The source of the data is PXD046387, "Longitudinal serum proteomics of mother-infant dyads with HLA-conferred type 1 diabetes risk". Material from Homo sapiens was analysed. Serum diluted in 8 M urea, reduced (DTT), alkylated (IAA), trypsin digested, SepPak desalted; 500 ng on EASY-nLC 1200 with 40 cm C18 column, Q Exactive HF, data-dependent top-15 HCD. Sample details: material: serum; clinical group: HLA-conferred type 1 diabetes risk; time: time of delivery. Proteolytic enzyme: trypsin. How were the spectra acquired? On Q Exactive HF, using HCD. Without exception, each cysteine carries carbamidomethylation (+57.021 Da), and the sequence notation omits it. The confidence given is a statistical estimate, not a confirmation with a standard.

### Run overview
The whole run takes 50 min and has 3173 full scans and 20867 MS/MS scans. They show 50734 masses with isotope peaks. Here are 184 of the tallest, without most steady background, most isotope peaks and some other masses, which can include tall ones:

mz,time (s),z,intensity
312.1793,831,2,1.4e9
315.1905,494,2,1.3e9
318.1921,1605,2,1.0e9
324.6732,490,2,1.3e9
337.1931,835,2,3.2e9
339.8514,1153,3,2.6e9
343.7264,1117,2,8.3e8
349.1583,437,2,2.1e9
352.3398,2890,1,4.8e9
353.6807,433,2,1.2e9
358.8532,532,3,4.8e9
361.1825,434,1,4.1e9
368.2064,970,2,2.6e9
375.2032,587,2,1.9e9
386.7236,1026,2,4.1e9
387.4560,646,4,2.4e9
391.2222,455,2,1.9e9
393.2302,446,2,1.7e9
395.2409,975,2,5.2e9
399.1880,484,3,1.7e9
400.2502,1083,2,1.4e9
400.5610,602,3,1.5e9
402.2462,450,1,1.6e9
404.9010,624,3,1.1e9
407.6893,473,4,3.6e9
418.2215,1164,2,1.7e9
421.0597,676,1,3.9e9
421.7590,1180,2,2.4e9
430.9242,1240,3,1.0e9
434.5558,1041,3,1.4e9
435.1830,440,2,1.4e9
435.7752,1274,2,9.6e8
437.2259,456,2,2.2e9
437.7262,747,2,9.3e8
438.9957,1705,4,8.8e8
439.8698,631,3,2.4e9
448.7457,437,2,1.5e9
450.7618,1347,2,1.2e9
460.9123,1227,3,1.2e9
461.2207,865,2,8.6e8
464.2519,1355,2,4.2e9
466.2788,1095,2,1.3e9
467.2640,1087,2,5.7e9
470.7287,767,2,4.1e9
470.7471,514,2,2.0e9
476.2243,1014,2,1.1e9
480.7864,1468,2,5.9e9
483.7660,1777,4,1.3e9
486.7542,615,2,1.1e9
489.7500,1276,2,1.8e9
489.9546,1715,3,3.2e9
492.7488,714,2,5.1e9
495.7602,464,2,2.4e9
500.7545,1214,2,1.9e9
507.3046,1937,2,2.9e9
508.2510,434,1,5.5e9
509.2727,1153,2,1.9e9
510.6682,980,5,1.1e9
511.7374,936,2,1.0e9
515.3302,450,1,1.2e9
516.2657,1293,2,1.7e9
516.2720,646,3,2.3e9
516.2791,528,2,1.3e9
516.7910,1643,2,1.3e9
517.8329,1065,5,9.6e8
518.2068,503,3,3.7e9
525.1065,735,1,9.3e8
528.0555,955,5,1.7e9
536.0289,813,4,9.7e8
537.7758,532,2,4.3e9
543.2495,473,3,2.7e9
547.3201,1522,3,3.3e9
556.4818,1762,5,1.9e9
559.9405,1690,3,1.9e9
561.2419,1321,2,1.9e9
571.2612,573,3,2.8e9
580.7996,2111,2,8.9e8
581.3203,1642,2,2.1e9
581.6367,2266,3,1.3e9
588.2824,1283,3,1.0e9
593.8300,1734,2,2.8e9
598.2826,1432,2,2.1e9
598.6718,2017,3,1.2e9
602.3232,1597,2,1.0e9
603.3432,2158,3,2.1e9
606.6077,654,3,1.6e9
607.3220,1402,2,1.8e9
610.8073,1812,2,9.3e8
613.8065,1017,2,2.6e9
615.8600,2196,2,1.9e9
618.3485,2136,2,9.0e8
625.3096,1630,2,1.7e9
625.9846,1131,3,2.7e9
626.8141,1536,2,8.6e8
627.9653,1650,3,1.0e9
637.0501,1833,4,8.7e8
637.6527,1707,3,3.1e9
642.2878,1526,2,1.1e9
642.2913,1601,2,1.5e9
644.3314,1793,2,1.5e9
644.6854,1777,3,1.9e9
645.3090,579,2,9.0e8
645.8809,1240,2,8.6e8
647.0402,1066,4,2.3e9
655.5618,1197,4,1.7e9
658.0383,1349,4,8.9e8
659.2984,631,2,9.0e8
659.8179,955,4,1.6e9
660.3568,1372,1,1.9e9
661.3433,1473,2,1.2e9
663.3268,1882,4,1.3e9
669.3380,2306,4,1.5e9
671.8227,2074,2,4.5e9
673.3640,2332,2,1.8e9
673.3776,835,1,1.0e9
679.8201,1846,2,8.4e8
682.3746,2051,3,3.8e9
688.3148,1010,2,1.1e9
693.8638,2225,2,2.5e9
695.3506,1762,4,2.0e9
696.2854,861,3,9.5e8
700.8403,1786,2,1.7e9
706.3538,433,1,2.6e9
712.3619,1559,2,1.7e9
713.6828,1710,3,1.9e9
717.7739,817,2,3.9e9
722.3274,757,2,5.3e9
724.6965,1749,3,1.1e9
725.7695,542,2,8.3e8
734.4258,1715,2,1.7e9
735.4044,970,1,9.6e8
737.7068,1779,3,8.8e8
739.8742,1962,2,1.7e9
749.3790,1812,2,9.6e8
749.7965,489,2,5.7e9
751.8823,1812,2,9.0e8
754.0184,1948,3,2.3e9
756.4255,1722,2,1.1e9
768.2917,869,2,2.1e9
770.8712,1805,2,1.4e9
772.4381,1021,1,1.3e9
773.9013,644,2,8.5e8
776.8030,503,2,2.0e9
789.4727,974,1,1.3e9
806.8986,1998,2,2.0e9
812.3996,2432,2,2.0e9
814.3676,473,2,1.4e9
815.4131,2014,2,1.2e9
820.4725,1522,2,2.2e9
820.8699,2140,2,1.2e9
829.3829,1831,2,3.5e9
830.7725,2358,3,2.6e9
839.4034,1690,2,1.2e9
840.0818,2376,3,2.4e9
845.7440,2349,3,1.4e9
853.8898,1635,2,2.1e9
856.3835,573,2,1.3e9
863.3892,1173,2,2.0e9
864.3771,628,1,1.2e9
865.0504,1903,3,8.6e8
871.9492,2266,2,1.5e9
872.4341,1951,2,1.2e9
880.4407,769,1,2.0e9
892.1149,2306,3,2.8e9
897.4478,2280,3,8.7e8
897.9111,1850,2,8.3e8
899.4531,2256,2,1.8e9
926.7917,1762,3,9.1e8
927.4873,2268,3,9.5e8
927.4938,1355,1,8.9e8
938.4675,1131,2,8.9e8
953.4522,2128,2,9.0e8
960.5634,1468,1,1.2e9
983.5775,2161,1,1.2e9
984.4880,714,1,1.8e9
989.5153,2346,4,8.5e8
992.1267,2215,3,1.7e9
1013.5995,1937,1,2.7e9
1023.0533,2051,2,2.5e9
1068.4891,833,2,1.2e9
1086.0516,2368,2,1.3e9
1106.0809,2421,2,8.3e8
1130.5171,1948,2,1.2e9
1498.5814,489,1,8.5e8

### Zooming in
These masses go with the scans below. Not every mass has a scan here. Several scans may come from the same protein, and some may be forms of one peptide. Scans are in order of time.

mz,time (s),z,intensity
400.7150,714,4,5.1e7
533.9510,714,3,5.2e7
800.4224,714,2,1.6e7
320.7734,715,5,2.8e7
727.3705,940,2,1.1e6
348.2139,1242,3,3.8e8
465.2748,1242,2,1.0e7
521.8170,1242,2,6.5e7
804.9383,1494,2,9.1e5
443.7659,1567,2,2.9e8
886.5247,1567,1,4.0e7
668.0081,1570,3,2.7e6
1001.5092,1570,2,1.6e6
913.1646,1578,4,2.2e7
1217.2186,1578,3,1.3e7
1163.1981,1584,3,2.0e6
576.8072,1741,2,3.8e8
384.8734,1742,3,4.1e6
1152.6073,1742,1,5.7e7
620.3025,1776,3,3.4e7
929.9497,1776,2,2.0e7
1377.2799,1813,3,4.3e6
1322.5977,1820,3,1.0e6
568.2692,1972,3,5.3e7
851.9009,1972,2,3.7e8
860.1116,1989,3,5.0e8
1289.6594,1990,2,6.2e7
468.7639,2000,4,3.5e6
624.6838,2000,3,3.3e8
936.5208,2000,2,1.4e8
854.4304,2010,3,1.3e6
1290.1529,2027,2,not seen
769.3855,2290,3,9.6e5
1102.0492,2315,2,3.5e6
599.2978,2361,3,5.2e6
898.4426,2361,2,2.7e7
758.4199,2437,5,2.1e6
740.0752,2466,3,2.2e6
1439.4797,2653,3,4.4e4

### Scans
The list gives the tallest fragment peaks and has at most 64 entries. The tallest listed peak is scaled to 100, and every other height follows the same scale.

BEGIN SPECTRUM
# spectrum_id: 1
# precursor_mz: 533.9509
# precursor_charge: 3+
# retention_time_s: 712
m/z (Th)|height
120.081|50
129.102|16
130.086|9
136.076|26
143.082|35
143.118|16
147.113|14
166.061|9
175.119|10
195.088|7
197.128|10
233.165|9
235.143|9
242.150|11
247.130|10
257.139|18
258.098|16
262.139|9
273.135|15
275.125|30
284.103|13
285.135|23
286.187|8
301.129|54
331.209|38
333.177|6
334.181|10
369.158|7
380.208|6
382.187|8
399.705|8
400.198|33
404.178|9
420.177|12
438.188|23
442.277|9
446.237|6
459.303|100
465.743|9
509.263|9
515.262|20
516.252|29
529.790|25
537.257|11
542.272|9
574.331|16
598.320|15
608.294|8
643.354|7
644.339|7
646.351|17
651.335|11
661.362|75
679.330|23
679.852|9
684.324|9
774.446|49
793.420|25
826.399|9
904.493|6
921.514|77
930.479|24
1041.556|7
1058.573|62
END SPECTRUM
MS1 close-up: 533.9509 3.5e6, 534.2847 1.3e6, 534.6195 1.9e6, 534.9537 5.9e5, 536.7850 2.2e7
First choice: AAVYHHFISDGVRK (prob. 0.99)
Identified fragments: 147.113 -> y1+ +K; 459.303 -> y4+ +GVR; 574.331 -> y5+ +D; 661.362 -> y6+ +S; 774.446 -> y7+ +I; 921.514 -> y8+ +F; 1058.573 -> y9+ +H; 529.790 -> y9++; 598.320 -> y10++ +H; 679.852 -> y11++ +Y; 143.082 -> b2+ +AA; 242.150 -> b3+ +V; 542.272 -> b5+ +YH; 679.330 -> b6+ +H; 826.399 -> b7+ +F; 129.102 -> y1-H2O+; 130.086 -> y1-NH3+; 286.187 -> y2-NH3+; 442.277 -> y4-NH3+; 643.354 -> y6-H2O+; 644.339 -> y6-NH3+; 904.493 -> y8-NH3+; 1041.556 -> y9-NH3+; 651.335 -> a6+; 247.130 -> internal-HH-CO; 257.139 -> internal-HF-CO; 273.135 -> internal-YH-CO; 275.125 -> internal-HH; 285.135 -> internal-HF; 301.129 -> internal-YH; 400.198 -> internal-VYH; 438.188 -> internal-YHH; 537.257 -> internal-VYHH; 120.081 -> F immonium; 136.076 -> Y immonium

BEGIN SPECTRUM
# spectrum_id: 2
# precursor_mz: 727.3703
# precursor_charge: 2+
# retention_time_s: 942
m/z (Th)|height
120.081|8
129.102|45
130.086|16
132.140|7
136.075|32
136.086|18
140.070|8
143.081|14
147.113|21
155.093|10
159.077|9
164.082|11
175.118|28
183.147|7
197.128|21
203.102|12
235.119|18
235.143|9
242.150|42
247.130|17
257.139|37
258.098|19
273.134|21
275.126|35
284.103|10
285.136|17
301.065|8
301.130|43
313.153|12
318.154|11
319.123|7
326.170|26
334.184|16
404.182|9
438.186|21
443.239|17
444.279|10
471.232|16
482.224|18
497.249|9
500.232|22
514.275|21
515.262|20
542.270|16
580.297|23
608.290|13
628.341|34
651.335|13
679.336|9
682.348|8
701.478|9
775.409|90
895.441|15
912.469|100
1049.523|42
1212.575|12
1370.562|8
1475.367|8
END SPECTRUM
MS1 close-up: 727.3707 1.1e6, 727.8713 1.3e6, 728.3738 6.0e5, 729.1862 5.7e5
Relative to scan 1, the neutral mass is about 146.10 Da lighter. The peaks in common include that scan's b2+, b3+, b5+ and b6+. Moved by the same mass: that scan's y6+ to 515.262 (y5+ here), y7+ to 628.341 (y6+ here), y8+ to 775.409 (y7+ here), y9+ to 912.469 (y8+ here).
First choice: AAVYHHFISD(-h2o)GVR (prob. 0.60); or AAVYHHFIS(-h2o)DGVR (prob. 0.25)
The doubt is over which residue is modified.
Identified fragments, assuming the first: 175.118 -> y1+ +R; 515.262 -> y5+; 628.341 -> y6+ +I; 775.409 -> y7+ +F; 912.469 -> y8+ +H; 1049.523 -> y9+ +H; 1212.575 -> y10+ +Y; 143.081 -> b2+ +AA; 242.150 -> b3+ +V; 542.270 -> b5+ +YH; 679.336 -> b6+ +H; 497.249 -> y5-H2O+; 895.441 -> y8-NH3+; 514.275 -> a5+; 651.335 -> a6+; 247.130 -> internal-HH-CO; 257.139 -> internal-HF-CO; 273.134 -> internal-YH-CO; 275.126 -> internal-HH; 285.136 -> internal-HF; 301.130 -> internal-YH; 438.186 -> internal-YHH; 471.232 -> internal-AVYH; 120.081 -> F immonium; 136.075 -> Y immonium

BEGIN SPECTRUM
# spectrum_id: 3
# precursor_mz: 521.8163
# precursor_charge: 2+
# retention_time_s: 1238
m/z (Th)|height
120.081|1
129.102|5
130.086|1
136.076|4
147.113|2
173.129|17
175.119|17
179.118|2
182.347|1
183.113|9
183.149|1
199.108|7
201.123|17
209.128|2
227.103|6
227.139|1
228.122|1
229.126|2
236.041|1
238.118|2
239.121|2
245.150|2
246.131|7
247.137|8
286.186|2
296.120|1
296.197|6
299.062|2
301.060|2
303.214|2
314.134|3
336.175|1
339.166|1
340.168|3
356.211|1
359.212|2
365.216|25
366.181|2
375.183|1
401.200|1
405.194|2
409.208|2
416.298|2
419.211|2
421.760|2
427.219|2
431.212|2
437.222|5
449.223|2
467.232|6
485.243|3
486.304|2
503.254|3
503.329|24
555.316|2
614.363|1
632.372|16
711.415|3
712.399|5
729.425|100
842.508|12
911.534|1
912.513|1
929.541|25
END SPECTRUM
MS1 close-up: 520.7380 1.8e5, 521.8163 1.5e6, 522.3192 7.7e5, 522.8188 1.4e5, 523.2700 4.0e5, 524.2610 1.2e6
First choice: ISLPESLKR (prob. 0.99)
Identified fragments: 175.119 -> y1+ +R; 303.214 -> y2+ +K; 416.298 -> y3+ +L; 503.329 -> y4+ +S; 632.372 -> y5+ +E; 729.425 -> y6+ +P; 365.216 -> y6++; 842.508 -> y7+ +L; 421.760 -> y7++; 929.541 -> y8+ +S; 201.123 -> b2+ +IS; 286.186 -> y2-NH3+; 486.304 -> y4-NH3+; 614.363 -> y5-H2O+; 711.415 -> y6-H2O+; 712.399 -> y6-NH3+; 356.211 -> y6-H2O++; 911.534 -> y8-H2O+; 912.513 -> y8-NH3+; 183.113 -> b2-H2O+; 296.197 -> b3-H2O+; 173.129 -> a2+; 199.108 -> internal-PE-CO; 227.103 -> internal-PE; 314.134 -> internal-PES; 427.219 -> internal-SLPE; 555.316 -> internal-PESLK

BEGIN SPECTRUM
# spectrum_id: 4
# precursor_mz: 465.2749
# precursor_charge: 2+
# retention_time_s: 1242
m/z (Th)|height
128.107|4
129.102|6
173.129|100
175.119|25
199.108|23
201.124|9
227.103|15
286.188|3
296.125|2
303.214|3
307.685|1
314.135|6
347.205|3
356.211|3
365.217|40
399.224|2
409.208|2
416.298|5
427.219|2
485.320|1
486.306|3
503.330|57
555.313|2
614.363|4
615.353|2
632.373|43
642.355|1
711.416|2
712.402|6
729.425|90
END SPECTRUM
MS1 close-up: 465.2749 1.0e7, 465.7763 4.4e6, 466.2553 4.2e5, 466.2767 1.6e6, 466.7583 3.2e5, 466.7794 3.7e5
Compared with scan 3, this peptide measures about 113.08 Da lighter. The two peak together, so the shorter may have broken off the longer in the ion source. Shared peaks include that scan's y1+, y2+, y3+, y4+, y5+, y6+ and y6++.
First choice: SLPESLKR (prob. 0.99)
Identified fragments: 175.119 -> y1+ +R; 303.214 -> y2+ +K; 416.298 -> y3+ +L; 503.330 -> y4+ +S; 632.373 -> y5+ +E; 729.425 -> y6+ +P; 365.217 -> y6++; 201.124 -> b2+ +SL; 427.219 -> b4+ +PE; 286.188 -> y2-NH3+; 485.320 -> y4-H2O+; 486.306 -> y4-NH3+; 614.363 -> y5-H2O+; 307.685 -> y5-H2O++; 711.416 -> y6-H2O+; 712.402 -> y6-NH3+; 356.211 -> y6-H2O++; 409.208 -> b4-H2O+; 173.129 -> a2+; 399.224 -> a4+; 199.108 -> internal-PE-CO; 227.103 -> internal-PE; 296.125 -> internal-PES-H2O; 314.135 -> internal-PES; 555.313 -> internal-PESLK

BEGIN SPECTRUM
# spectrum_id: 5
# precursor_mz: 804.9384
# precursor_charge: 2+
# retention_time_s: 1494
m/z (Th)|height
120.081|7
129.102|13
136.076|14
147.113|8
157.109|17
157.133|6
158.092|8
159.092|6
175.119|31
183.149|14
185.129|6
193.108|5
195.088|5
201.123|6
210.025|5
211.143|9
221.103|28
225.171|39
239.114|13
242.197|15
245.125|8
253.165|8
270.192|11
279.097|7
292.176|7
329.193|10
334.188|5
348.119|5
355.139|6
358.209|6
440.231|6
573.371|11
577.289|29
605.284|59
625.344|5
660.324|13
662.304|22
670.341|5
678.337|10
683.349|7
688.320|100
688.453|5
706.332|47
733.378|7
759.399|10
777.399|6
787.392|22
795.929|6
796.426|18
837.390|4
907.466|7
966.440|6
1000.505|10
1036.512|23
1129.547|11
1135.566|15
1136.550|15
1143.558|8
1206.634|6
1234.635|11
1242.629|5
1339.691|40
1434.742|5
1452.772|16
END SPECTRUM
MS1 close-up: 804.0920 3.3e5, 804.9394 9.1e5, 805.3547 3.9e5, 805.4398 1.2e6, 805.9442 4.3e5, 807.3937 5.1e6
First choice: RIPIED(-h2o)GSGEVVLSR (prob. 0.55); or RIPIEDGS(-h2o)GEVVLSR (prob. 0.25)
The doubt is over which residue is modified.
Identified fragments, assuming the first: 175.119 -> y1+ +R; 573.371 -> y5+; 1000.505 -> y10+; 1129.547 -> y11+ +E; 1242.629 -> y12+ +I; 1339.691 -> y13+ +P; 670.341 -> y13++; 1452.772 -> y14+ +I; 270.192 -> b2+ +RI; 907.466 -> b9+; 1036.512 -> b10+ +E; 1135.566 -> b11+ +V; 1234.635 -> b12+ +V; 1434.742 -> b14+ +LS; 157.109 -> y1-H2O+; 158.092 -> y1-NH3+; 245.125 -> y2-NH3+; 358.209 -> y3-NH3+; 253.165 -> b2-NH3+; 242.197 -> a2+; 795.929 -> parent-H2O++; 796.426 -> parent-NH3++

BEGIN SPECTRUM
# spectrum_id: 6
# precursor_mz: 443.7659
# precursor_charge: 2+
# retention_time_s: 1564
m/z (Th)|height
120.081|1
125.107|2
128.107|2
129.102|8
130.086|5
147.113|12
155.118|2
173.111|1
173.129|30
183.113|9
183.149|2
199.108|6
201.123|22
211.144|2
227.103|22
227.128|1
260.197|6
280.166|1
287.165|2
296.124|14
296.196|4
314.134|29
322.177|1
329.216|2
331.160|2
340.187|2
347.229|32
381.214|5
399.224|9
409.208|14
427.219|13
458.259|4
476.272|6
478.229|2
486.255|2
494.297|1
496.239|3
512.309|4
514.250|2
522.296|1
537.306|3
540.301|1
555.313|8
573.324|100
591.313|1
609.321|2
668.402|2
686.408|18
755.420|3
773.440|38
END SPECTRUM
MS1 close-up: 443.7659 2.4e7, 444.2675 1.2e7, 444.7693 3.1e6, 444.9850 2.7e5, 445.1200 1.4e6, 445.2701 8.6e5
Against scan 3, the neutral mass is about 156.10 Da lighter. Shared peaks include that scan's b2+. Shifted by that mass: scan 3's y2+ to 147.113 (y1+ here), y3+ to 260.197 (y2+ here), y4+ to 347.229 (y3+ here), y5+ to 476.272 (y4+ here), y6+ to 573.324 (y5+ here).
First choice: ISLPESLK (prob. 0.99)
Identified fragments: 147.113 -> y1+ +K; 260.197 -> y2+ +L; 347.229 -> y3+ +S; 476.272 -> y4+ +E; 573.324 -> y5+ +P; 287.165 -> y5++; 686.408 -> y6+ +L; 773.440 -> y7+ +S; 201.123 -> b2+ +IS; 540.301 -> b5+ +LPE; 129.102 -> y1-H2O+; 130.086 -> y1-NH3+; 329.216 -> y3-H2O+; 458.259 -> y4-H2O+; 555.313 -> y5-H2O+; 668.402 -> y6-H2O+; 183.113 -> b2-H2O+; 296.196 -> b3-H2O+; 522.296 -> b5-H2O+; 609.321 -> b6-H2O+; 173.129 -> a2+; 512.309 -> a5+; 183.149 -> internal-LP-CO; 199.108 -> internal-PE-CO; 211.144 -> internal-LP; 227.103 -> internal-PE; 296.124 -> internal-PES-H2O; 314.134 -> internal-PES; 322.177 -> internal-LPE-H2O; 340.187 -> internal-LPE; 427.219 -> internal-SLPE

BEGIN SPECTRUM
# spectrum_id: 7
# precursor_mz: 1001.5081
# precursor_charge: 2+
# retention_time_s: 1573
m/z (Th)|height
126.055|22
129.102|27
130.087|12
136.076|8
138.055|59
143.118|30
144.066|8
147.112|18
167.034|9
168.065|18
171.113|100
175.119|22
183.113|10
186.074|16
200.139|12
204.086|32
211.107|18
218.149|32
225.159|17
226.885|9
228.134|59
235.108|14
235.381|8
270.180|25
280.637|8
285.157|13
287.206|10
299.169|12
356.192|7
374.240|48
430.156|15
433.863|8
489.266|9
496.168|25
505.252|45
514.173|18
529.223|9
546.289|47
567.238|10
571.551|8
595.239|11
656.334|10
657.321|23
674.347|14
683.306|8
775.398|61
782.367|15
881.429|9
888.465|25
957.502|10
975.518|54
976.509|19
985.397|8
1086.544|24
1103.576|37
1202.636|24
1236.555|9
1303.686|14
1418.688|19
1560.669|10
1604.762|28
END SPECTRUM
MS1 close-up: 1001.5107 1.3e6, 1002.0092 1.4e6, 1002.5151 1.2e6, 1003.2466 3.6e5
First choice: VAVQGEDTVQSLTQGDGVAK (prob. 0.99)
Identified fragments: 147.112 -> y1+ +K; 218.149 -> y2+ +A; 374.240 -> y4+ +GV; 489.266 -> y5+ +D; 546.289 -> y6+ +G; 674.347 -> y7+ +Q; 775.398 -> y8+ +T; 888.465 -> y9+ +L; 975.518 -> y10+ +S; 1103.576 -> y11+ +Q; 1202.636 -> y12+ +V; 1303.686 -> y13+ +T; 1604.762 -> y16+ +GED; 171.113 -> b2+ +VA; 270.180 -> b3+ +V; 129.102 -> y1-H2O+; 130.087 -> y1-NH3+; 200.139 -> y2-H2O+; 656.334 -> y7-H2O+; 657.321 -> y7-NH3+; 957.502 -> y10-H2O+; 1086.544 -> y11-NH3+; 782.367 -> b8-H2O+; 881.429 -> b9-H2O+; 143.118 -> a2+; 228.134 -> internal-VQ; 285.157 -> internal-VQG; 299.169 -> internal-AVQ; 356.192 -> internal-AVQG; 430.156 -> internal-QGED

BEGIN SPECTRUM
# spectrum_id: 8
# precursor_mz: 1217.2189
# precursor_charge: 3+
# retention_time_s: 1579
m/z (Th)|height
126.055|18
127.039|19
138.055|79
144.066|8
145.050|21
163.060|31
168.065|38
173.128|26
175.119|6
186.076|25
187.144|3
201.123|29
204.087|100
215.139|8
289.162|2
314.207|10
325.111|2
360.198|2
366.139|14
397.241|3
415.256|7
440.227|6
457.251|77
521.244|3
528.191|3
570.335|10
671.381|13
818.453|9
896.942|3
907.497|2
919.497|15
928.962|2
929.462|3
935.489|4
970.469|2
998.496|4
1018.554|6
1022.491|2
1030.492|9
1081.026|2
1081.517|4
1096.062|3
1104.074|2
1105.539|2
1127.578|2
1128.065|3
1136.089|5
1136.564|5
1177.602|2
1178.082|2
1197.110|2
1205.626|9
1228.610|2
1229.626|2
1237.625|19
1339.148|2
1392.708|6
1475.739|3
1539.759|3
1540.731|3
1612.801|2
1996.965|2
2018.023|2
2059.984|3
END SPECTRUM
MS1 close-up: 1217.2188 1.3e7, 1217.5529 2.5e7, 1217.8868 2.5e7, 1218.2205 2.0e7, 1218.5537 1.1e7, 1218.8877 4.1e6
First choice: TVLTPATNHM(ox)GN(HexNAc2Hex6)VTFTIPANR (prob. 0.90)
Identified fragments: 175.119 -> y1+ +R; 289.162 -> y2+ +N; 360.198 -> y3+ +A; 457.251 -> y4+ +P; 570.335 -> y5+ +I; 671.381 -> y6+ +T; 818.453 -> y7+ +F; 919.497 -> y8+ +T; 1018.554 -> y9+ +V; 928.962 -> y17++; 201.123 -> b2+ +TV; 314.207 -> b3+ +L; 415.256 -> b4+ +T; 935.489 -> b9+; 440.227 -> y4-NH3+; 970.469 -> y18-H2O++; 397.241 -> b4-H2O+; 173.128 -> a2+; 907.497 -> a9+; 138.055 -> HexNAc fragment; 144.066 -> HexNAc fragment; 168.065 -> HexNAc-2H2O; 186.076 -> HexNAc-H2O; 204.087 -> HexNAc; 366.139 -> HexHexNAc; 528.191 -> Hex2HexNAc; 1136.089 -> Y0++; 1237.625 -> Y1++; 1339.148 -> Y2++; 187.144 -> internal-LT-CO; 215.139 -> internal-LT; 521.244 -> internal-PATNH; 929.462 -> y17++ 13C

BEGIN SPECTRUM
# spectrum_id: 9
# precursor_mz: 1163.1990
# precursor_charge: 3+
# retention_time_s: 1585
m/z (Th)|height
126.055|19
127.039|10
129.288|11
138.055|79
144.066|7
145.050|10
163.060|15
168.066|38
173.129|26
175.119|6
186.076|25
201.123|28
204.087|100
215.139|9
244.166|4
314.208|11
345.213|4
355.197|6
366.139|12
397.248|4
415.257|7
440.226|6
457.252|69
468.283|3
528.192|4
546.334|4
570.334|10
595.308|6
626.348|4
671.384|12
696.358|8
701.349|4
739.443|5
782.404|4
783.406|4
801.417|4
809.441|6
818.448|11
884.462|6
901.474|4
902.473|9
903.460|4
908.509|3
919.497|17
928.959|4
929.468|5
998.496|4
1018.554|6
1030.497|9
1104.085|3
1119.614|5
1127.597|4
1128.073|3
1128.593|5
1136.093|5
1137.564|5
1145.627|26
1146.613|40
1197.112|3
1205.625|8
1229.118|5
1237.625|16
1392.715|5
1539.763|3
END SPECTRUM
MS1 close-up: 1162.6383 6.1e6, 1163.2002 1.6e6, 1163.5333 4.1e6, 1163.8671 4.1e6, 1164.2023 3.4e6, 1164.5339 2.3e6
First choice: TVLTPATNHM(ox)GN(HexNAc2Hex5)VTFTIPANR (prob. 0.90)
Identified fragments: 175.119 -> y1+ +R; 457.252 -> y4+ +PAN; 570.334 -> y5+ +I; 671.384 -> y6+ +T; 818.448 -> y7+ +F; 919.497 -> y8+ +T; 1018.554 -> y9+ +V; 928.959 -> y17++; 201.123 -> b2+ +TV; 314.208 -> b3+ +L; 415.257 -> b4+ +T; 440.226 -> y4-NH3+; 801.417 -> y7-NH3+; 901.474 -> y8-H2O+; 902.473 -> y8-NH3+; 397.248 -> b4-H2O+; 173.129 -> a2+; 138.055 -> HexNAc fragment; 144.066 -> HexNAc fragment; 168.066 -> HexNAc-2H2O; 186.076 -> HexNAc-H2O; 204.087 -> HexNAc; 366.139 -> HexHexNAc; 528.192 -> Hex2HexNAc; 1136.093 -> Y0++; 1237.625 -> Y1++; 215.139 -> internal-LT; 929.468 -> y17++ 13C

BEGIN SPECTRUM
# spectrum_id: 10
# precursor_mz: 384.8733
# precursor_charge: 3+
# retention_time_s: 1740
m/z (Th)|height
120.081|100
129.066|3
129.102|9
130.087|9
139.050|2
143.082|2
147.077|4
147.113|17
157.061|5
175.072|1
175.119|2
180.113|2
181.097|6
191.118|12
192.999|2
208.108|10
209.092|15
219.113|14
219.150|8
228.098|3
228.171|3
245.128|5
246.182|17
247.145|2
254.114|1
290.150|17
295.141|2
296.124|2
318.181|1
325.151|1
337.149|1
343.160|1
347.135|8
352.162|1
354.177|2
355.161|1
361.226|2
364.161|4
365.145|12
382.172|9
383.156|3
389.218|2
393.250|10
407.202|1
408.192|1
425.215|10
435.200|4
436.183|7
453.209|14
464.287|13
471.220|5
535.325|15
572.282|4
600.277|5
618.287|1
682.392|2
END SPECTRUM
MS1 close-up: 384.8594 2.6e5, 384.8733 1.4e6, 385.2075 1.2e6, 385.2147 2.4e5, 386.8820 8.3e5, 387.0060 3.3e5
First choice: QPSSAFAAFVK (prob. 0.99)
Identified fragments: 147.113 -> y1+ +K; 246.182 -> y2+ +V; 393.250 -> y3+ +F; 464.287 -> y4+ +A; 535.325 -> y5+ +A; 682.392 -> y6+ +F; 471.220 -> b5+; 618.287 -> b6+ +F; 129.102 -> y1-H2O+; 130.087 -> y1-NH3+; 228.171 -> y2-H2O+; 208.108 -> b2-H2O+; 209.092 -> b2-NH3+; 295.141 -> b3-H2O+; 296.124 -> b3-NH3+; 382.172 -> b4-H2O+; 383.156 -> b4-NH3+; 453.209 -> b5-H2O+; 600.277 -> b6-H2O+; 143.082 -> internal-AA; 147.077 -> internal-SS-CO; 157.061 -> internal-SS-H2O; 175.072 -> internal-SS; 191.118 -> internal-AF-CO; 219.113 -> internal-AF; 219.150 -> internal-FV-CO; 247.145 -> internal-FV; 290.150 -> internal-AFA; 318.181 -> internal-AFV; 343.160 -> internal-PSSA; 389.218 -> internal-AAFV; 120.081 -> F immonium

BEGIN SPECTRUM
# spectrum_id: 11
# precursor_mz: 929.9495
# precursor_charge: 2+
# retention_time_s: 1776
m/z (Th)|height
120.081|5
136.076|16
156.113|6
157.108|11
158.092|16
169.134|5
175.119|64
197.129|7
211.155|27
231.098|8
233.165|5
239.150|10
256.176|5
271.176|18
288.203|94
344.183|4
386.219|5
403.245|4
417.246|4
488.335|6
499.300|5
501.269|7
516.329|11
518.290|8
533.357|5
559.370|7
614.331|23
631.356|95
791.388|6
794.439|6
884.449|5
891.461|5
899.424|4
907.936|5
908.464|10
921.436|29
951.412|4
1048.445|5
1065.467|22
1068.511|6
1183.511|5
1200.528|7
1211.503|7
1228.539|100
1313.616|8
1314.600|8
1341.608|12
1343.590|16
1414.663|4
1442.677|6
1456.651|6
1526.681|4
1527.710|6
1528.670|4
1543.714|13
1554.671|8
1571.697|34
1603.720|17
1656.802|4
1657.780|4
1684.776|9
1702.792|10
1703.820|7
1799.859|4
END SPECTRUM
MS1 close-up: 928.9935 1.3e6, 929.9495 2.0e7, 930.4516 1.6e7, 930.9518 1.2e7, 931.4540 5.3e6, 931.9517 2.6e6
First choice: (fo)-KVFLDCCNYITELR (prob. 0.90)
Identified fragments: 175.119 -> y1+ +R; 288.203 -> y2+ +L; 417.246 -> y3+ +E; 518.290 -> y4+ +T; 794.439 -> y6+ +YI; 1068.511 -> y8+ +CN; 1228.539 -> y9+ +C; 1343.590 -> y10+ +D; 1456.651 -> y11+ +L; 1603.720 -> y12+ +F; 1702.792 -> y13+ +V; 631.356 -> b5+; 791.388 -> b6+ +C; 951.412 -> b7+ +C; 1065.467 -> b8+ +N; 1341.608 -> b10+ +YI; 1571.697 -> b12+ +TE; 1684.776 -> b13+ +L; 157.108 -> y1-H2O+; 158.092 -> y1-NH3+; 271.176 -> y2-NH3+; 501.269 -> y4-NH3+; 891.461 -> y7-NH3+; 499.300 -> b4-NH3+; 1211.503 -> b9-NH3+; 1554.671 -> b12-NH3+; 921.436 -> parent-NH3++; 231.098 -> internal-TE; 344.183 -> internal-ITE; 120.081 -> F immonium; 136.076 -> Y immonium

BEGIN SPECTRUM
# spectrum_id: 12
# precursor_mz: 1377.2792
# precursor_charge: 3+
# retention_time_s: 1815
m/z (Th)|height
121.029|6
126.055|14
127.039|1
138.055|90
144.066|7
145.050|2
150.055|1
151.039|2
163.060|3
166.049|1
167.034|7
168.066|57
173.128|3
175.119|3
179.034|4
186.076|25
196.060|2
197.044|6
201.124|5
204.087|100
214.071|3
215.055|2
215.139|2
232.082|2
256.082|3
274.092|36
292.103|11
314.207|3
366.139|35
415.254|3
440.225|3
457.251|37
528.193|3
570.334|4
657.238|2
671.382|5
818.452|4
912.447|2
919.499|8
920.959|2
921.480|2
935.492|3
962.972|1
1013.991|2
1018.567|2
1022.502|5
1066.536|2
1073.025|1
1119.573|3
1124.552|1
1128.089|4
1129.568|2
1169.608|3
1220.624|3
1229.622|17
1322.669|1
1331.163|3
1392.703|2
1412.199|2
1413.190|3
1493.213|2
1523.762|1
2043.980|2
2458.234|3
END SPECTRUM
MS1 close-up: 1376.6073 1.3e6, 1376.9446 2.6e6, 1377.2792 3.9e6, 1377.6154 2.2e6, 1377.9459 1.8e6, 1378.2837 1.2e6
First choice: TVLTPATNHMGN(HexNAc3Hex6NeuAc1)VTFTIPANR at M+2 (prob. 0.90)
Identified fragments: 175.119 -> y1+ +R; 457.251 -> y4+ +PAN; 570.334 -> y5+ +I; 671.382 -> y6+ +T; 818.452 -> y7+ +F; 919.499 -> y8+ +T; 1018.567 -> y9+ +V; 920.959 -> y17++; 201.124 -> b2+ +TV; 314.207 -> b3+ +L; 415.254 -> b4+ +T; 935.492 -> b9+; 1066.536 -> b10+ +M; 440.225 -> y4-NH3+; 912.447 -> y17-NH3++; 962.972 -> y18-NH3++; 173.128 -> a2+; 138.055 -> HexNAc fragment; 144.066 -> HexNAc fragment; 168.066 -> HexNAc-2H2O; 186.076 -> HexNAc-H2O; 204.087 -> HexNAc; 274.092 -> NeuAc-H2O; 292.103 -> NeuAc; 366.139 -> HexHexNAc; 528.193 -> Hex2HexNAc; 657.238 -> HexHexNAcNeuAc; 1128.089 -> Y0++; 1229.622 -> Y1++; 1331.163 -> Y2++; 1412.199 -> Y3++; 1493.213 -> Y4++; 2458.234 -> Y1+; 215.139 -> internal-LT

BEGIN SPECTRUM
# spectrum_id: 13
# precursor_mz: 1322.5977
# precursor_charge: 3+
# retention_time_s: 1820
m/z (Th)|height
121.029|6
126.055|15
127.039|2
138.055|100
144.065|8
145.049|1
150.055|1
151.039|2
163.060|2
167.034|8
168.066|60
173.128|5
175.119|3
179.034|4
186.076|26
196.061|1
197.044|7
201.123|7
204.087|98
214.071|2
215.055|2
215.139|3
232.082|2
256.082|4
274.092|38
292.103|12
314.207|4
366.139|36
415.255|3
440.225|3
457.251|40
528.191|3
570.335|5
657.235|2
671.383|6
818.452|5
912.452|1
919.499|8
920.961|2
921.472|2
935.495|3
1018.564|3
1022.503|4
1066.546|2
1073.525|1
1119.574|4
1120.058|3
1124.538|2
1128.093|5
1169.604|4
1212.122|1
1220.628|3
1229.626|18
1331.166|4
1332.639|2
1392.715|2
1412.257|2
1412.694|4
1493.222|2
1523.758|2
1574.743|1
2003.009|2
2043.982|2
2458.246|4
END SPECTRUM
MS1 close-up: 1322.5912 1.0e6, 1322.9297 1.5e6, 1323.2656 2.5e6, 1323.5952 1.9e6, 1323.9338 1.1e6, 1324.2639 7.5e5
First choice: TVLTPATNHMGN(HexNAc3Hex5NeuAc1)VTFTIPANR (prob. 0.90)
Identified fragments: 175.119 -> y1+ +R; 457.251 -> y4+ +PAN; 570.335 -> y5+ +I; 671.383 -> y6+ +T; 818.452 -> y7+ +F; 919.499 -> y8+ +T; 1018.564 -> y9+ +V; 920.961 -> y17++; 201.123 -> b2+ +TV; 314.207 -> b3+ +L; 415.255 -> b4+ +T; 935.495 -> b9+; 440.225 -> y4-NH3+; 912.452 -> y17-NH3++; 173.128 -> a2+; 138.055 -> HexNAc fragment; 144.065 -> HexNAc fragment; 168.066 -> HexNAc-2H2O; 186.076 -> HexNAc-H2O; 204.087 -> HexNAc; 274.092 -> NeuAc-H2O; 292.103 -> NeuAc; 366.139 -> HexHexNAc; 528.191 -> Hex2HexNAc; 657.235 -> HexHexNAcNeuAc; 1128.093 -> Y0++; 1229.626 -> Y1++; 1331.166 -> Y2++; 1493.222 -> Y4++; 2458.246 -> Y1+; 215.139 -> internal-LT

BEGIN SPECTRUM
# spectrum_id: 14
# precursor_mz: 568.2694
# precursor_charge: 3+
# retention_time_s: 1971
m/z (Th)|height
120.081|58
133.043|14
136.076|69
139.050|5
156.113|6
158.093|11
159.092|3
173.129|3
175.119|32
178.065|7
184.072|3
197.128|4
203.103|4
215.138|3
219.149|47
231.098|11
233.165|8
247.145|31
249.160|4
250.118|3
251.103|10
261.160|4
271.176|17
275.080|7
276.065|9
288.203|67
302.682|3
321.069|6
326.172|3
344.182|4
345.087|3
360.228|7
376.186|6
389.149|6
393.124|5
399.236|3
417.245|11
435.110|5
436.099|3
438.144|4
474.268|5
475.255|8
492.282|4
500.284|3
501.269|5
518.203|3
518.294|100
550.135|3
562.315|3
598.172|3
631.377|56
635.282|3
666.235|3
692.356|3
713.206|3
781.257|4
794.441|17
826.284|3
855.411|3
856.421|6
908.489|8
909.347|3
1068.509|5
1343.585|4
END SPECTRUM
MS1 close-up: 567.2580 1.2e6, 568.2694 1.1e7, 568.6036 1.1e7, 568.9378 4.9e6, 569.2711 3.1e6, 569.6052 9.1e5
Against scan 11, the neutral mass is about 156.10 Da lighter. Recurring here: scan 11's y1+, y2+, y3+, y4+, y6+, y8+ and y10+. Moved by the same mass: that scan's b5+ to 475.255 (b4+ here), b6+ to 635.282 (b5+ here).
First choice: VFLDCCNYITELR (prob. 0.99)
Identified fragments: 175.119 -> y1+ +R; 288.203 -> y2+ +L; 417.245 -> y3+ +E; 518.294 -> y4+ +T; 631.377 -> y5+ +I; 794.441 -> y6+ +Y; 908.489 -> y7+ +N; 1068.509 -> y8+ +C; 1343.585 -> y10+ +DC; 247.145 -> b2+ +VF; 360.228 -> b3+ +L; 475.255 -> b4+ +D; 635.282 -> b5+ +C; 158.093 -> y1-NH3+; 271.176 -> y2-NH3+; 399.236 -> y3-H2O+; 500.284 -> y4-H2O+; 501.269 -> y4-NH3+; 219.149 -> a2+; 197.128 -> internal-IT-H2O; 203.103 -> internal-TE-CO; 215.138 -> internal-IT; 231.098 -> internal-TE; 233.165 -> internal-FL-CO; 261.160 -> internal-FL; 275.080 -> internal-CN; 276.065 -> internal-DC; 321.069 -> internal-CC; 326.172 -> internal-ITE-H2O; 344.182 -> internal-ITE; 376.186 -> internal-FLD; 389.149 -> internal-LDC; 435.110 -> internal-CCN; 436.099 -> internal-DCC; 438.144 -> internal-CNY; 550.135 -> internal-DCCN; 598.172 -> internal-CCNY; 120.081 -> F immonium; 133.043 -> C(cam) immonium; 136.076 -> Y immonium

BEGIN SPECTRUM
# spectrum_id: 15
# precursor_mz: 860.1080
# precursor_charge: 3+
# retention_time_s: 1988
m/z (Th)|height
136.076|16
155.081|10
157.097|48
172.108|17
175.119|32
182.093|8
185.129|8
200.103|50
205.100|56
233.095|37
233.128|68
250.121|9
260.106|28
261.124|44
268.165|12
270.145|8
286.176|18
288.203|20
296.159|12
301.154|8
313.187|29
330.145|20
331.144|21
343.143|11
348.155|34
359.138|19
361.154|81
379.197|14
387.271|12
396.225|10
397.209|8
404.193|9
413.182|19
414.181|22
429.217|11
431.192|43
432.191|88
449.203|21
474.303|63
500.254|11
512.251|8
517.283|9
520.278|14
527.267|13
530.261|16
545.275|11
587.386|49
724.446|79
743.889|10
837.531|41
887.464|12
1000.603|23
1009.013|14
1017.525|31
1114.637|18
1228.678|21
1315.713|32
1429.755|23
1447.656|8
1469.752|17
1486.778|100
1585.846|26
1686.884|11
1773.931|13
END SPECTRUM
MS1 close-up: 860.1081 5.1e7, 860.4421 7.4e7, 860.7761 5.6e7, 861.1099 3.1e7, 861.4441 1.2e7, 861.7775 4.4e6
First choice: TMQALPYSTVGNSNNYLHLSVLR (prob. 0.99)
Identified fragments: 175.119 -> y1+ +R; 288.203 -> y2+ +L; 387.271 -> y3+ +V; 474.303 -> y4+ +S; 587.386 -> y5+ +L; 724.446 -> y6+ +H; 837.531 -> y7+ +L; 1114.637 -> y9+ +NY; 1228.678 -> y10+ +N; 1315.713 -> y11+ +S; 1429.755 -> y12+ +N; 1486.778 -> y13+ +G; 743.889 -> y13++; 1585.846 -> y14+ +V; 1686.884 -> y15+ +T; 1773.931 -> y16+ +S; 887.464 -> y16++; 1017.525 -> y18++ +PY; 233.095 -> b2+ +TM; 361.154 -> b3+ +Q; 432.191 -> b4+ +A; 545.275 -> b5+ +L; 1469.752 -> y13-NH3+; 1009.013 -> y18-NH3++; 343.143 -> b3-H2O+; 414.181 -> b4-H2O+; 527.267 -> b5-H2O+; 1447.656 -> b14-NH3+; 205.100 -> a2+; 404.193 -> a4+; 517.283 -> a5+; 157.097 -> internal-VG; 172.108 -> internal-QA-CO; 185.129 -> internal-AL; 200.103 -> internal-QA; 233.128 -> internal-PY-CO; 260.106 -> internal-MQ; 261.124 -> internal-PY; 313.187 -> internal-QAL; 330.145 -> internal-PYS-H2O; 331.144 -> internal-MQA; 348.155 -> internal-PYS; 449.203 -> internal-PYST; 136.076 -> Y immonium

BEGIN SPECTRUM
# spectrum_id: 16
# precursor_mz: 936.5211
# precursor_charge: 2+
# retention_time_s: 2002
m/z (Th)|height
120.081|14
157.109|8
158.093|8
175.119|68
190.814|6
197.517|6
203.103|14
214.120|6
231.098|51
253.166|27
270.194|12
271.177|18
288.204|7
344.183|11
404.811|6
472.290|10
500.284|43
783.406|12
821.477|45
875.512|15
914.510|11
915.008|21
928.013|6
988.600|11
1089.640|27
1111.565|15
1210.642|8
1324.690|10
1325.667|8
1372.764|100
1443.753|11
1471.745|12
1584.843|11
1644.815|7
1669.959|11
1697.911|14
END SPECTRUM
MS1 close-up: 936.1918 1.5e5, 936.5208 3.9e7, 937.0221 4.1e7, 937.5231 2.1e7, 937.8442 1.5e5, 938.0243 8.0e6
First choice: TELRPGETLNVNFLLR (prob. 0.99)
Identified fragments: 175.119 -> y1+ +R; 288.204 -> y2+ +L; 875.512 -> y7+; 988.600 -> y8+ +L; 1089.640 -> y9+ +T; 1372.764 -> y12+ +PGE; 821.477 -> y14++ +LR; 231.098 -> b2+ +TE; 344.183 -> b3+ +L; 500.284 -> b4+ +R; 783.406 -> b7+ +PGE; 1111.565 -> b10+ +TLN; 1210.642 -> b11+ +V; 1324.690 -> b12+ +N; 1471.745 -> b13+ +F; 1584.843 -> b14+ +L; 1697.911 -> b15+ +L; 157.109 -> y1-H2O+; 158.093 -> y1-NH3+; 270.194 -> y2-H2O+; 271.177 -> y2-NH3+; 203.103 -> a2+; 472.290 -> a4+; 1443.753 -> a13+; 928.013 -> parent-NH3++; 214.120 -> internal-NV; 120.081 -> F immonium

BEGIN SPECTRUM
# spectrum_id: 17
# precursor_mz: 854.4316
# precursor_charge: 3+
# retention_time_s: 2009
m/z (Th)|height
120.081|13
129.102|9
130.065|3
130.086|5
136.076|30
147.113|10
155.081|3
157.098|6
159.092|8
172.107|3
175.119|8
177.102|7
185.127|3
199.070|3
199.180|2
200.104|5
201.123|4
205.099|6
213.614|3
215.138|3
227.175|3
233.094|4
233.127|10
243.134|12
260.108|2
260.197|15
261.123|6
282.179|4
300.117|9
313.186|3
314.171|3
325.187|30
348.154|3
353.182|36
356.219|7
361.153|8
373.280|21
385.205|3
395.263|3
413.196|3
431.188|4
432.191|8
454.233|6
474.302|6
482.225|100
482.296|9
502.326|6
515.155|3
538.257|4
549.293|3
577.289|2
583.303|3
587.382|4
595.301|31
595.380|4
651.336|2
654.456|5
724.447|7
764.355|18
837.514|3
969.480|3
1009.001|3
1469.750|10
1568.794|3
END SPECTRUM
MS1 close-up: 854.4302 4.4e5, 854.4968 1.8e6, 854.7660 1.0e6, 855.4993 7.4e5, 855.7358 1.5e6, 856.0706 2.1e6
First choice: TMQALPYSTVGN(-nh3)SNNYLHLSVLR (prob. 0.25); or TMQALPYSTVGNSN(-nh3)NYLHLSVLR (prob. 0.25); or TMQALPYSTVGNSNN(-nh3)YLHLSVLR (prob. 0.25)
The doubt is over which residue is modified.
Identified fragments, assuming the first: 175.119 -> y1+ +R; 474.302 -> y4+ +SVL; 587.382 -> y5+ +L; 724.447 -> y6+ +H; 837.514 -> y7+ +L; 1469.750 -> y13+; 1568.794 -> y14+ +V; 1009.001 -> y18++; 233.094 -> b2+ +TM; 361.153 -> b3+ +Q; 432.191 -> b4+ +A; 205.099 -> a2+; 136.076 -> Y immonium

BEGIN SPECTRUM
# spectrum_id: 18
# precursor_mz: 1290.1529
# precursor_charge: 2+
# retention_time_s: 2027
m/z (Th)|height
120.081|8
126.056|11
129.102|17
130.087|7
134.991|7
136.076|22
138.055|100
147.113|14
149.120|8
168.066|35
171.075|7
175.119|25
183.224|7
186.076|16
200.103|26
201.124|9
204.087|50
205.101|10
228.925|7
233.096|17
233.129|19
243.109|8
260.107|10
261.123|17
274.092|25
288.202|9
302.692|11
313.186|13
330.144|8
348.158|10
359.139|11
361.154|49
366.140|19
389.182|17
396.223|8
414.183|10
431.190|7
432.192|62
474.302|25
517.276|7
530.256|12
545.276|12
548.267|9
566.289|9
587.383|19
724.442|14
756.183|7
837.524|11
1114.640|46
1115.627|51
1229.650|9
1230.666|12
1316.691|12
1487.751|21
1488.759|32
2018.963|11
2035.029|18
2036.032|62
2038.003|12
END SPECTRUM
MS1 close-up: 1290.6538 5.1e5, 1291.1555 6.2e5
Against scan 15, this peptide measures about 0.99 Da heavier. Shared peaks include scan 15's b5+, y1+, y2+, y4+, y5+, y6+, y7+ and y9+. Moved by the same mass: scan 15's y10+ to 1229.650, y11+ to 1316.691, y13+ to 1487.751.
First choice: TMQALPYSTVGNSN(deam)NYLHLSVLR (prob. 0.95)
Identified fragments: 175.119 -> y1+ +R; 288.202 -> y2+ +L; 474.302 -> y4+ +SV; 587.383 -> y5+ +L; 724.442 -> y6+ +H; 837.524 -> y7+ +L; 1114.640 -> y9+ +NY; 1229.650 -> y10+ +N(deam); 1316.691 -> y11+ +S; 1487.751 -> y13+ +GN; 2035.029 -> y18+; 233.096 -> b2+ +TM; 361.154 -> b3+ +Q; 432.192 -> b4+ +A; 545.276 -> b5+ +L; 414.183 -> b4-H2O+; 205.101 -> a2+; 517.276 -> a5+; 313.186 -> internal-QAL; 548.267 -> internal-PYSTV; 136.076 -> Y immonium; 1488.759 -> y13+ 13C

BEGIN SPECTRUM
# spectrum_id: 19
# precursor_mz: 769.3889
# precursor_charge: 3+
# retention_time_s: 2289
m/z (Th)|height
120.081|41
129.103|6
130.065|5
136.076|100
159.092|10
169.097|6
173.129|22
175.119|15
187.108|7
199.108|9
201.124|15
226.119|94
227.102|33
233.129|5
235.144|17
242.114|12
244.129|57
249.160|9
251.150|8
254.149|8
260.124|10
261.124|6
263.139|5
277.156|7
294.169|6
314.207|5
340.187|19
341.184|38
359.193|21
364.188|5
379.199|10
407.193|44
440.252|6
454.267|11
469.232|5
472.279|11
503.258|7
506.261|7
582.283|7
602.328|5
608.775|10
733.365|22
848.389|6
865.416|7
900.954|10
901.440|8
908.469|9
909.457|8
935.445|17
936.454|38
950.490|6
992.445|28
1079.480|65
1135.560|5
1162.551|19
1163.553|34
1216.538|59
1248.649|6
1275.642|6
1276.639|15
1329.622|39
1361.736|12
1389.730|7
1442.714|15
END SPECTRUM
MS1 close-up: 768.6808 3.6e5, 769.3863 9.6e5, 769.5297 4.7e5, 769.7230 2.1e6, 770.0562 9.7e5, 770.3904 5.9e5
First choice: (carb)-SLYVSATVILHSGSDMVQAER (prob. 0.90)
Identified fragments: 175.119 -> y1+ +R; 503.258 -> y4+ +QAE; 602.328 -> y5+ +V; 733.365 -> y6+ +M; 848.389 -> y7+ +D; 992.445 -> y9+ +GS; 1079.480 -> y10+ +S; 1216.538 -> y11+ +H; 608.775 -> y11++; 1329.622 -> y12+ +L; 1442.714 -> y13+ +I; 900.954 -> y17++; 950.490 -> y18++ +V; 244.129 -> b2+ +(carb)-SL; 407.193 -> b3+ +Y; 506.261 -> b4+ +V; 226.119 -> b2-H2O+; 379.199 -> a3+; 169.097 -> internal-VS-H2O; 173.129 -> internal-TV-CO; 187.108 -> internal-VS; 201.124 -> internal-TV; 235.144 -> internal-YV-CO; 242.114 -> internal-SAT-H2O; 249.160 -> internal-LY-CO; 251.150 -> internal-LH; 260.124 -> internal-SAT; 263.139 -> internal-YV; 277.156 -> internal-LY; 314.207 -> internal-TVI; 359.193 -> internal-VSAT; 136.076 -> Y immonium

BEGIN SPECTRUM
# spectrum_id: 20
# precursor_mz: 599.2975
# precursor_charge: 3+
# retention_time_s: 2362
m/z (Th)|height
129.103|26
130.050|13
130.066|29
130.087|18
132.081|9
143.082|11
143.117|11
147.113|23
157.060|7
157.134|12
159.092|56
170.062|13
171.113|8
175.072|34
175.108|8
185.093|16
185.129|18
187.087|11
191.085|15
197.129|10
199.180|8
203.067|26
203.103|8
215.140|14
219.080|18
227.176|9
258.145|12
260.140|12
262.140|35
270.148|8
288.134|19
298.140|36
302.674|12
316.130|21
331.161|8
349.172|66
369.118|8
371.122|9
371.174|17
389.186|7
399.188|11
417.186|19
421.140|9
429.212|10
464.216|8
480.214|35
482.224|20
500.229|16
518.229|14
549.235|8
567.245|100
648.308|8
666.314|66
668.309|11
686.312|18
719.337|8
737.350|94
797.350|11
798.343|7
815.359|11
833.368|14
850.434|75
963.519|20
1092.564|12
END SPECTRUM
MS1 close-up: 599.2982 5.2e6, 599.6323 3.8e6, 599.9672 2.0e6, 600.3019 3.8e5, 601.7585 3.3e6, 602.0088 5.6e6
First choice: DSITTWEILAVSMSDK (prob. 0.99)
Identified fragments: 147.113 -> y1+ +K; 262.140 -> y2+ +D; 349.172 -> y3+ +S; 480.214 -> y4+ +M; 567.245 -> y5+ +S; 666.314 -> y6+ +V; 737.350 -> y7+ +A; 850.434 -> y8+ +L; 963.519 -> y9+ +I; 1092.564 -> y10+ +E; 203.067 -> b2+ +DS; 833.368 -> b7+; 129.103 -> y1-H2O+; 130.087 -> y1-NH3+; 331.161 -> y3-H2O+; 549.235 -> y5-H2O+; 648.308 -> y6-H2O+; 719.337 -> y7-H2O+; 298.140 -> b3-H2O+; 399.188 -> b4-H2O+; 686.312 -> b6-H2O+; 815.359 -> b7-H2O+; 175.072 -> a2+; 143.117 -> internal-AV-CO; 157.134 -> internal-LA-CO; 171.113 -> internal-AV; 175.108 -> internal-TT-CO; 185.093 -> internal-TT-H2O; 185.129 -> internal-LA; 191.085 -> internal-SM-CO; 197.129 -> internal-IT-H2O; 199.180 -> internal-IL-CO; 203.103 -> internal-TT; 215.140 -> internal-IT; 219.080 -> internal-SM; 227.176 -> internal-IL; 258.145 -> internal-AVS; 260.140 -> internal-TW-CO; 288.134 -> internal-TW; 316.130 -> internal-WE; 371.174 -> internal-TTW-H2O; 389.186 -> internal-TTW; 421.140 -> internal-SMSD; 429.212 -> internal-WEI; 518.229 -> internal-TTWE; 159.092 -> W immonium

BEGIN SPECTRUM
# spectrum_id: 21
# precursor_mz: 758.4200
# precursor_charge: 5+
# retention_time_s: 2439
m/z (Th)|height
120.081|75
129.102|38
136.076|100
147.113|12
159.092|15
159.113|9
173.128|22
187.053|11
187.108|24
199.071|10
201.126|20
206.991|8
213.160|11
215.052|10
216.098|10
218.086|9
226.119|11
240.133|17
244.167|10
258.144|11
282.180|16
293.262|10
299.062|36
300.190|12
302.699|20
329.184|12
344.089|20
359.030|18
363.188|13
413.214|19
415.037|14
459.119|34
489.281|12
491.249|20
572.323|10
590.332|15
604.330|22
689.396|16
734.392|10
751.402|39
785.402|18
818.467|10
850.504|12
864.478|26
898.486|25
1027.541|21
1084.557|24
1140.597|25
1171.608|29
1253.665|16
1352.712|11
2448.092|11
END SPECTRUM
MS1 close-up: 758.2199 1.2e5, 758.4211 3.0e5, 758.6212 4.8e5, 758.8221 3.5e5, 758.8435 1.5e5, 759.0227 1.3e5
First choice: NKFVTVQATFGTQVVEKVVLVSLQSGYLFIQTDK at M+1 (prob. 0.90)
Identified fragments: 147.113 -> y1+ +K; 363.188 -> y3+ +TD; 491.249 -> y4+ +Q; 604.330 -> y5+ +I; 751.402 -> y6+ +F; 864.478 -> y7+ +L; 1027.541 -> y8+ +Y; 1084.557 -> y9+ +G; 1171.608 -> y10+ +S; 489.281 -> b4+; 590.332 -> b5+ +T; 689.396 -> b6+ +V; 129.102 -> y1-H2O+; 226.119 -> b2-NH3+; 572.323 -> b5-H2O+; 159.113 -> internal-VS-CO; 187.108 -> internal-VS; 213.160 -> internal-VL; 216.098 -> internal-QS; 240.133 -> internal-EK-H2O; 258.144 -> internal-EK; 282.180 -> internal-VTV-H2O; 300.190 -> internal-VTV; 329.184 -> internal-TVQ; 120.081 -> F immonium; 136.076 -> Y immonium

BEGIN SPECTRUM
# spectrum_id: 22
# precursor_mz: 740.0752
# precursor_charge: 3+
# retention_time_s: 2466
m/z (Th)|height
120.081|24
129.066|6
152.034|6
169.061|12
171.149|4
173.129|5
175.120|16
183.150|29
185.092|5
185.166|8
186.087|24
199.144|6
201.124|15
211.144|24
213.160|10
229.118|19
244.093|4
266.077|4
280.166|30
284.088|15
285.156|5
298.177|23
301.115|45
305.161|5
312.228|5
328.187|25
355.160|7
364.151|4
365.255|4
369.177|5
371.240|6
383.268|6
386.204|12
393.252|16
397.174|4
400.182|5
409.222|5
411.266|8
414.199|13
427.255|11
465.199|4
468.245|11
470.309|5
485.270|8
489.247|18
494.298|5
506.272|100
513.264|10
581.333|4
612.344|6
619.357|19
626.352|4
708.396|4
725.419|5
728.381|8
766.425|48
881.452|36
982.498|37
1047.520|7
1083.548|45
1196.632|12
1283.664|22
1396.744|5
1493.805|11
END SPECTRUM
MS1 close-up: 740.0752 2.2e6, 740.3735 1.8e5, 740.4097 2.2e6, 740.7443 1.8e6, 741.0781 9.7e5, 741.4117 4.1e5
First choice: GQDLVVLPLSITTDFIPSFR (prob. 0.99)
Identified fragments: 175.120 -> y1+ +R; 409.222 -> y3+ +SF; 506.272 -> y4+ +P; 619.357 -> y5+ +I; 766.425 -> y6+ +F; 881.452 -> y7+ +D; 982.498 -> y8+ +T; 1083.548 -> y9+ +T; 1196.632 -> y10+ +I; 1283.664 -> y11+ +S; 1396.744 -> y12+ +L; 1493.805 -> y13+ +P; 186.087 -> b2+ +GQ; 301.115 -> b3+ +D; 414.199 -> b4+ +L; 513.264 -> b5+ +V; 725.419 -> b7+ +VL; 305.161 -> y2-NH3+; 489.247 -> y4-NH3+; 169.061 -> b2-NH3+; 284.088 -> b3-NH3+; 397.174 -> b4-NH3+; 708.396 -> b7-NH3+; 386.204 -> a4+; 485.270 -> a5+; 171.149 -> internal-VV-CO; 173.129 -> internal-LS-CO; 183.150 -> internal-LP-CO; 185.092 -> internal-PS; 185.166 -> internal-LV-CO; 199.144 -> internal-VV; 201.124 -> internal-LS; 211.144 -> internal-LP; 213.160 -> internal-LV; 229.118 -> internal-DL; 244.093 -> internal-QD; 280.166 -> internal-PLS-H2O; 298.177 -> internal-PLS; 312.228 -> internal-LVV; 328.187 -> internal-DLV; 364.151 -> internal-TDF; 427.255 -> internal-DLVV; 465.199 -> internal-TTDF; 120.081 -> F immonium

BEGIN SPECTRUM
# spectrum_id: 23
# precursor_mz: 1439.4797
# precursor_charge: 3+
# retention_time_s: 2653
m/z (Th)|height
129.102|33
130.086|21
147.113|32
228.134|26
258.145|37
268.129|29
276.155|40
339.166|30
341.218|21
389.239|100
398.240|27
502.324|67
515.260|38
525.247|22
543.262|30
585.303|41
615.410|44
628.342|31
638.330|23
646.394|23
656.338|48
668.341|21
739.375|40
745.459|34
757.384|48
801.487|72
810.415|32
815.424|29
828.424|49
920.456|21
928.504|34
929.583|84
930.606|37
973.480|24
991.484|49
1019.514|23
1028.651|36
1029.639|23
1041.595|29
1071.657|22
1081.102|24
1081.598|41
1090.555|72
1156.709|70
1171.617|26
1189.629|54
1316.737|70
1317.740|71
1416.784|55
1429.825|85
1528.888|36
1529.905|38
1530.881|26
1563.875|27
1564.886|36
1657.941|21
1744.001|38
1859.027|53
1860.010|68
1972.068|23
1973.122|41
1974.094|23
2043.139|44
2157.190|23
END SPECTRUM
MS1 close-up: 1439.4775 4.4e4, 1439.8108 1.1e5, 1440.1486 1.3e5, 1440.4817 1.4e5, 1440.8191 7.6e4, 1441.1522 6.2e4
First choice: APSTWLTAYVVKVFSLAVNLIAIDSQVLCGAVKWLILEK (prob. 0.99)
Identified fragments: 147.113 -> y1+ +K; 276.155 -> y2+ +E; 389.239 -> y3+ +L; 502.324 -> y4+ +I; 615.410 -> y5+ +L; 801.487 -> y6+ +W; 929.583 -> y7+ +K; 1028.651 -> y8+ +V; 1156.709 -> y10+ +GA; 1316.737 -> y11+ +C; 1429.825 -> y12+ +L; 1528.888 -> y13+ +V; 1744.001 -> y15+ +SQ; 1859.027 -> y16+ +D; 1972.068 -> y17+ +I; 2043.139 -> y18+ +A; 543.262 -> b5+; 656.338 -> b6+ +L; 757.384 -> b7+ +T; 828.424 -> b8+ +A; 991.484 -> b9+ +Y; 1090.555 -> b10+ +V; 1189.629 -> b11+ +V; 1317.740 -> b12+ +K; 1416.784 -> b13+ +V; 1563.875 -> b14+ +F; 1081.102 -> b20++; 129.102 -> y1-H2O+; 130.086 -> y1-NH3+; 258.145 -> y2-H2O+; 339.166 -> b4-H2O+; 525.247 -> b5-H2O+; 638.330 -> b6-H2O+; 739.375 -> b7-H2O+; 810.415 -> b8-H2O+; 973.480 -> b9-H2O+; 1171.617 -> b11-H2O+; 228.134 -> a3+; 515.260 -> a5+; 628.342 -> a6+; 341.218 -> internal-NLI; 398.240 -> internal-LAVN; 585.303 -> internal-PSTWL; 1081.598 -> b20++ 13C; 1564.886 -> b14+ 13C

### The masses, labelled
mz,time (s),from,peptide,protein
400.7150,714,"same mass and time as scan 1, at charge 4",AAVYHHFISDGVRK,C3
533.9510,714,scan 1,AAVYHHFISDGVRK,C3
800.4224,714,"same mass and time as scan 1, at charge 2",AAVYHHFISDGVRK,C3
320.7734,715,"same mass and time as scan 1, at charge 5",AAVYHHFISDGVRK,C3
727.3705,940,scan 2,AAVYHHFISD(-h2o)GVR (site uncertain),C3
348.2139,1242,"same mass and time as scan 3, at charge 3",ISLPESLKR,C3
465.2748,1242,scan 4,SLPESLKR,C3
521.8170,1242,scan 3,ISLPESLKR,C3
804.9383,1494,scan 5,RIPIED(-h2o)GSGEVVLSR (uncertain),"C3, if the peptide is right"
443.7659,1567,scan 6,ISLPESLK,C3 (or a close relative)
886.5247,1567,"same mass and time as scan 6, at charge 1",ISLPESLK,C3 (or a close relative)
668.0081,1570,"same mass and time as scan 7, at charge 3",VAVQGEDTVQSLTQGDGVAK,C3
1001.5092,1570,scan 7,VAVQGEDTVQSLTQGDGVAK,C3
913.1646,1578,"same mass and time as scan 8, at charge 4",TVLTPATNHM(ox)GN(HexNAc2Hex6)VTFTIPANR,C3
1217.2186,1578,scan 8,TVLTPATNHM(ox)GN(HexNAc2Hex6)VTFTIPANR,C3
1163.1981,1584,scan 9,TVLTPATNHM(ox)GN(HexNAc2Hex5)VTFTIPANR,C3
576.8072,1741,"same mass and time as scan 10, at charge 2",QPSSAFAAFVK,C3
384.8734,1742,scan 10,QPSSAFAAFVK,C3
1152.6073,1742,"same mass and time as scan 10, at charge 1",QPSSAFAAFVK,C3
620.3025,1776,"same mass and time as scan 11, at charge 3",(fo)-KVFLDCCNYITELR,C3
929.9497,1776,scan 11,(fo)-KVFLDCCNYITELR,C3
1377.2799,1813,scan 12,TVLTPATNHMGN(HexNAc3Hex6NeuAc1)VTFTIPANR at M+2,C3
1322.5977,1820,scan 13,TVLTPATNHMGN(HexNAc3Hex5NeuAc1)VTFTIPANR,C3
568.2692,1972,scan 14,VFLDCCNYITELR,C3
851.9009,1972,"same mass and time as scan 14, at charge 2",VFLDCCNYITELR,C3
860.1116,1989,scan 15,TMQALPYSTVGNSNNYLHLSVLR,C3
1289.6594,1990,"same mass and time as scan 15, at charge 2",TMQALPYSTVGNSNNYLHLSVLR,C3
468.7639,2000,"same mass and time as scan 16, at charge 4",TELRPGETLNVNFLLR,C3
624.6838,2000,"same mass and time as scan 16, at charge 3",TELRPGETLNVNFLLR,C3
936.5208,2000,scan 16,TELRPGETLNVNFLLR,C3
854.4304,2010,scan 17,TMQALPYSTVGN(-nh3)SNNYLHLSVLR (only a guess),"C3, if the peptide is right"
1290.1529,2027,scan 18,TMQALPYSTVGNSN(deam)NYLHLSVLR,C3
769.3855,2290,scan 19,(carb)-SLYVSATVILHSGSDMVQAER,C3
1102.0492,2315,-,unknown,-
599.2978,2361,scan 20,DSITTWEILAVSMSDK,C3
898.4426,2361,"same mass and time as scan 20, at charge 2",DSITTWEILAVSMSDK,C3
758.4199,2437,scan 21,NKFVTVQATFGTQVVEKVVLVSLQSGYLFIQTDK at M+1,C3
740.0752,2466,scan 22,GQDLVVLPLSITTDFIPSFR,C3
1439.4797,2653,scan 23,APSTWLTAYVVKVFSLAVNLIAIDSQVLCGAVKWLILEK,C3

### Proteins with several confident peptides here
- Scans 1, 2, 3, 4, 6, 7, 8, 9, 10, 11, 12, 13, 14, 15, 16, 18, 19, 20, 21, 22 and 23: 17 peptides of Complement C3 (C3, P01024). These scans cover residues 74-94, 103-136, 282-290, 323-343, 389-408, 440-478, 511-530, 722-735, 797-812, 914-927, 1061-1071 and 1073-1111 of its 1663 residues. 1 of the peptides could also come from a close relative. Scans 5 and 17 may belong here too.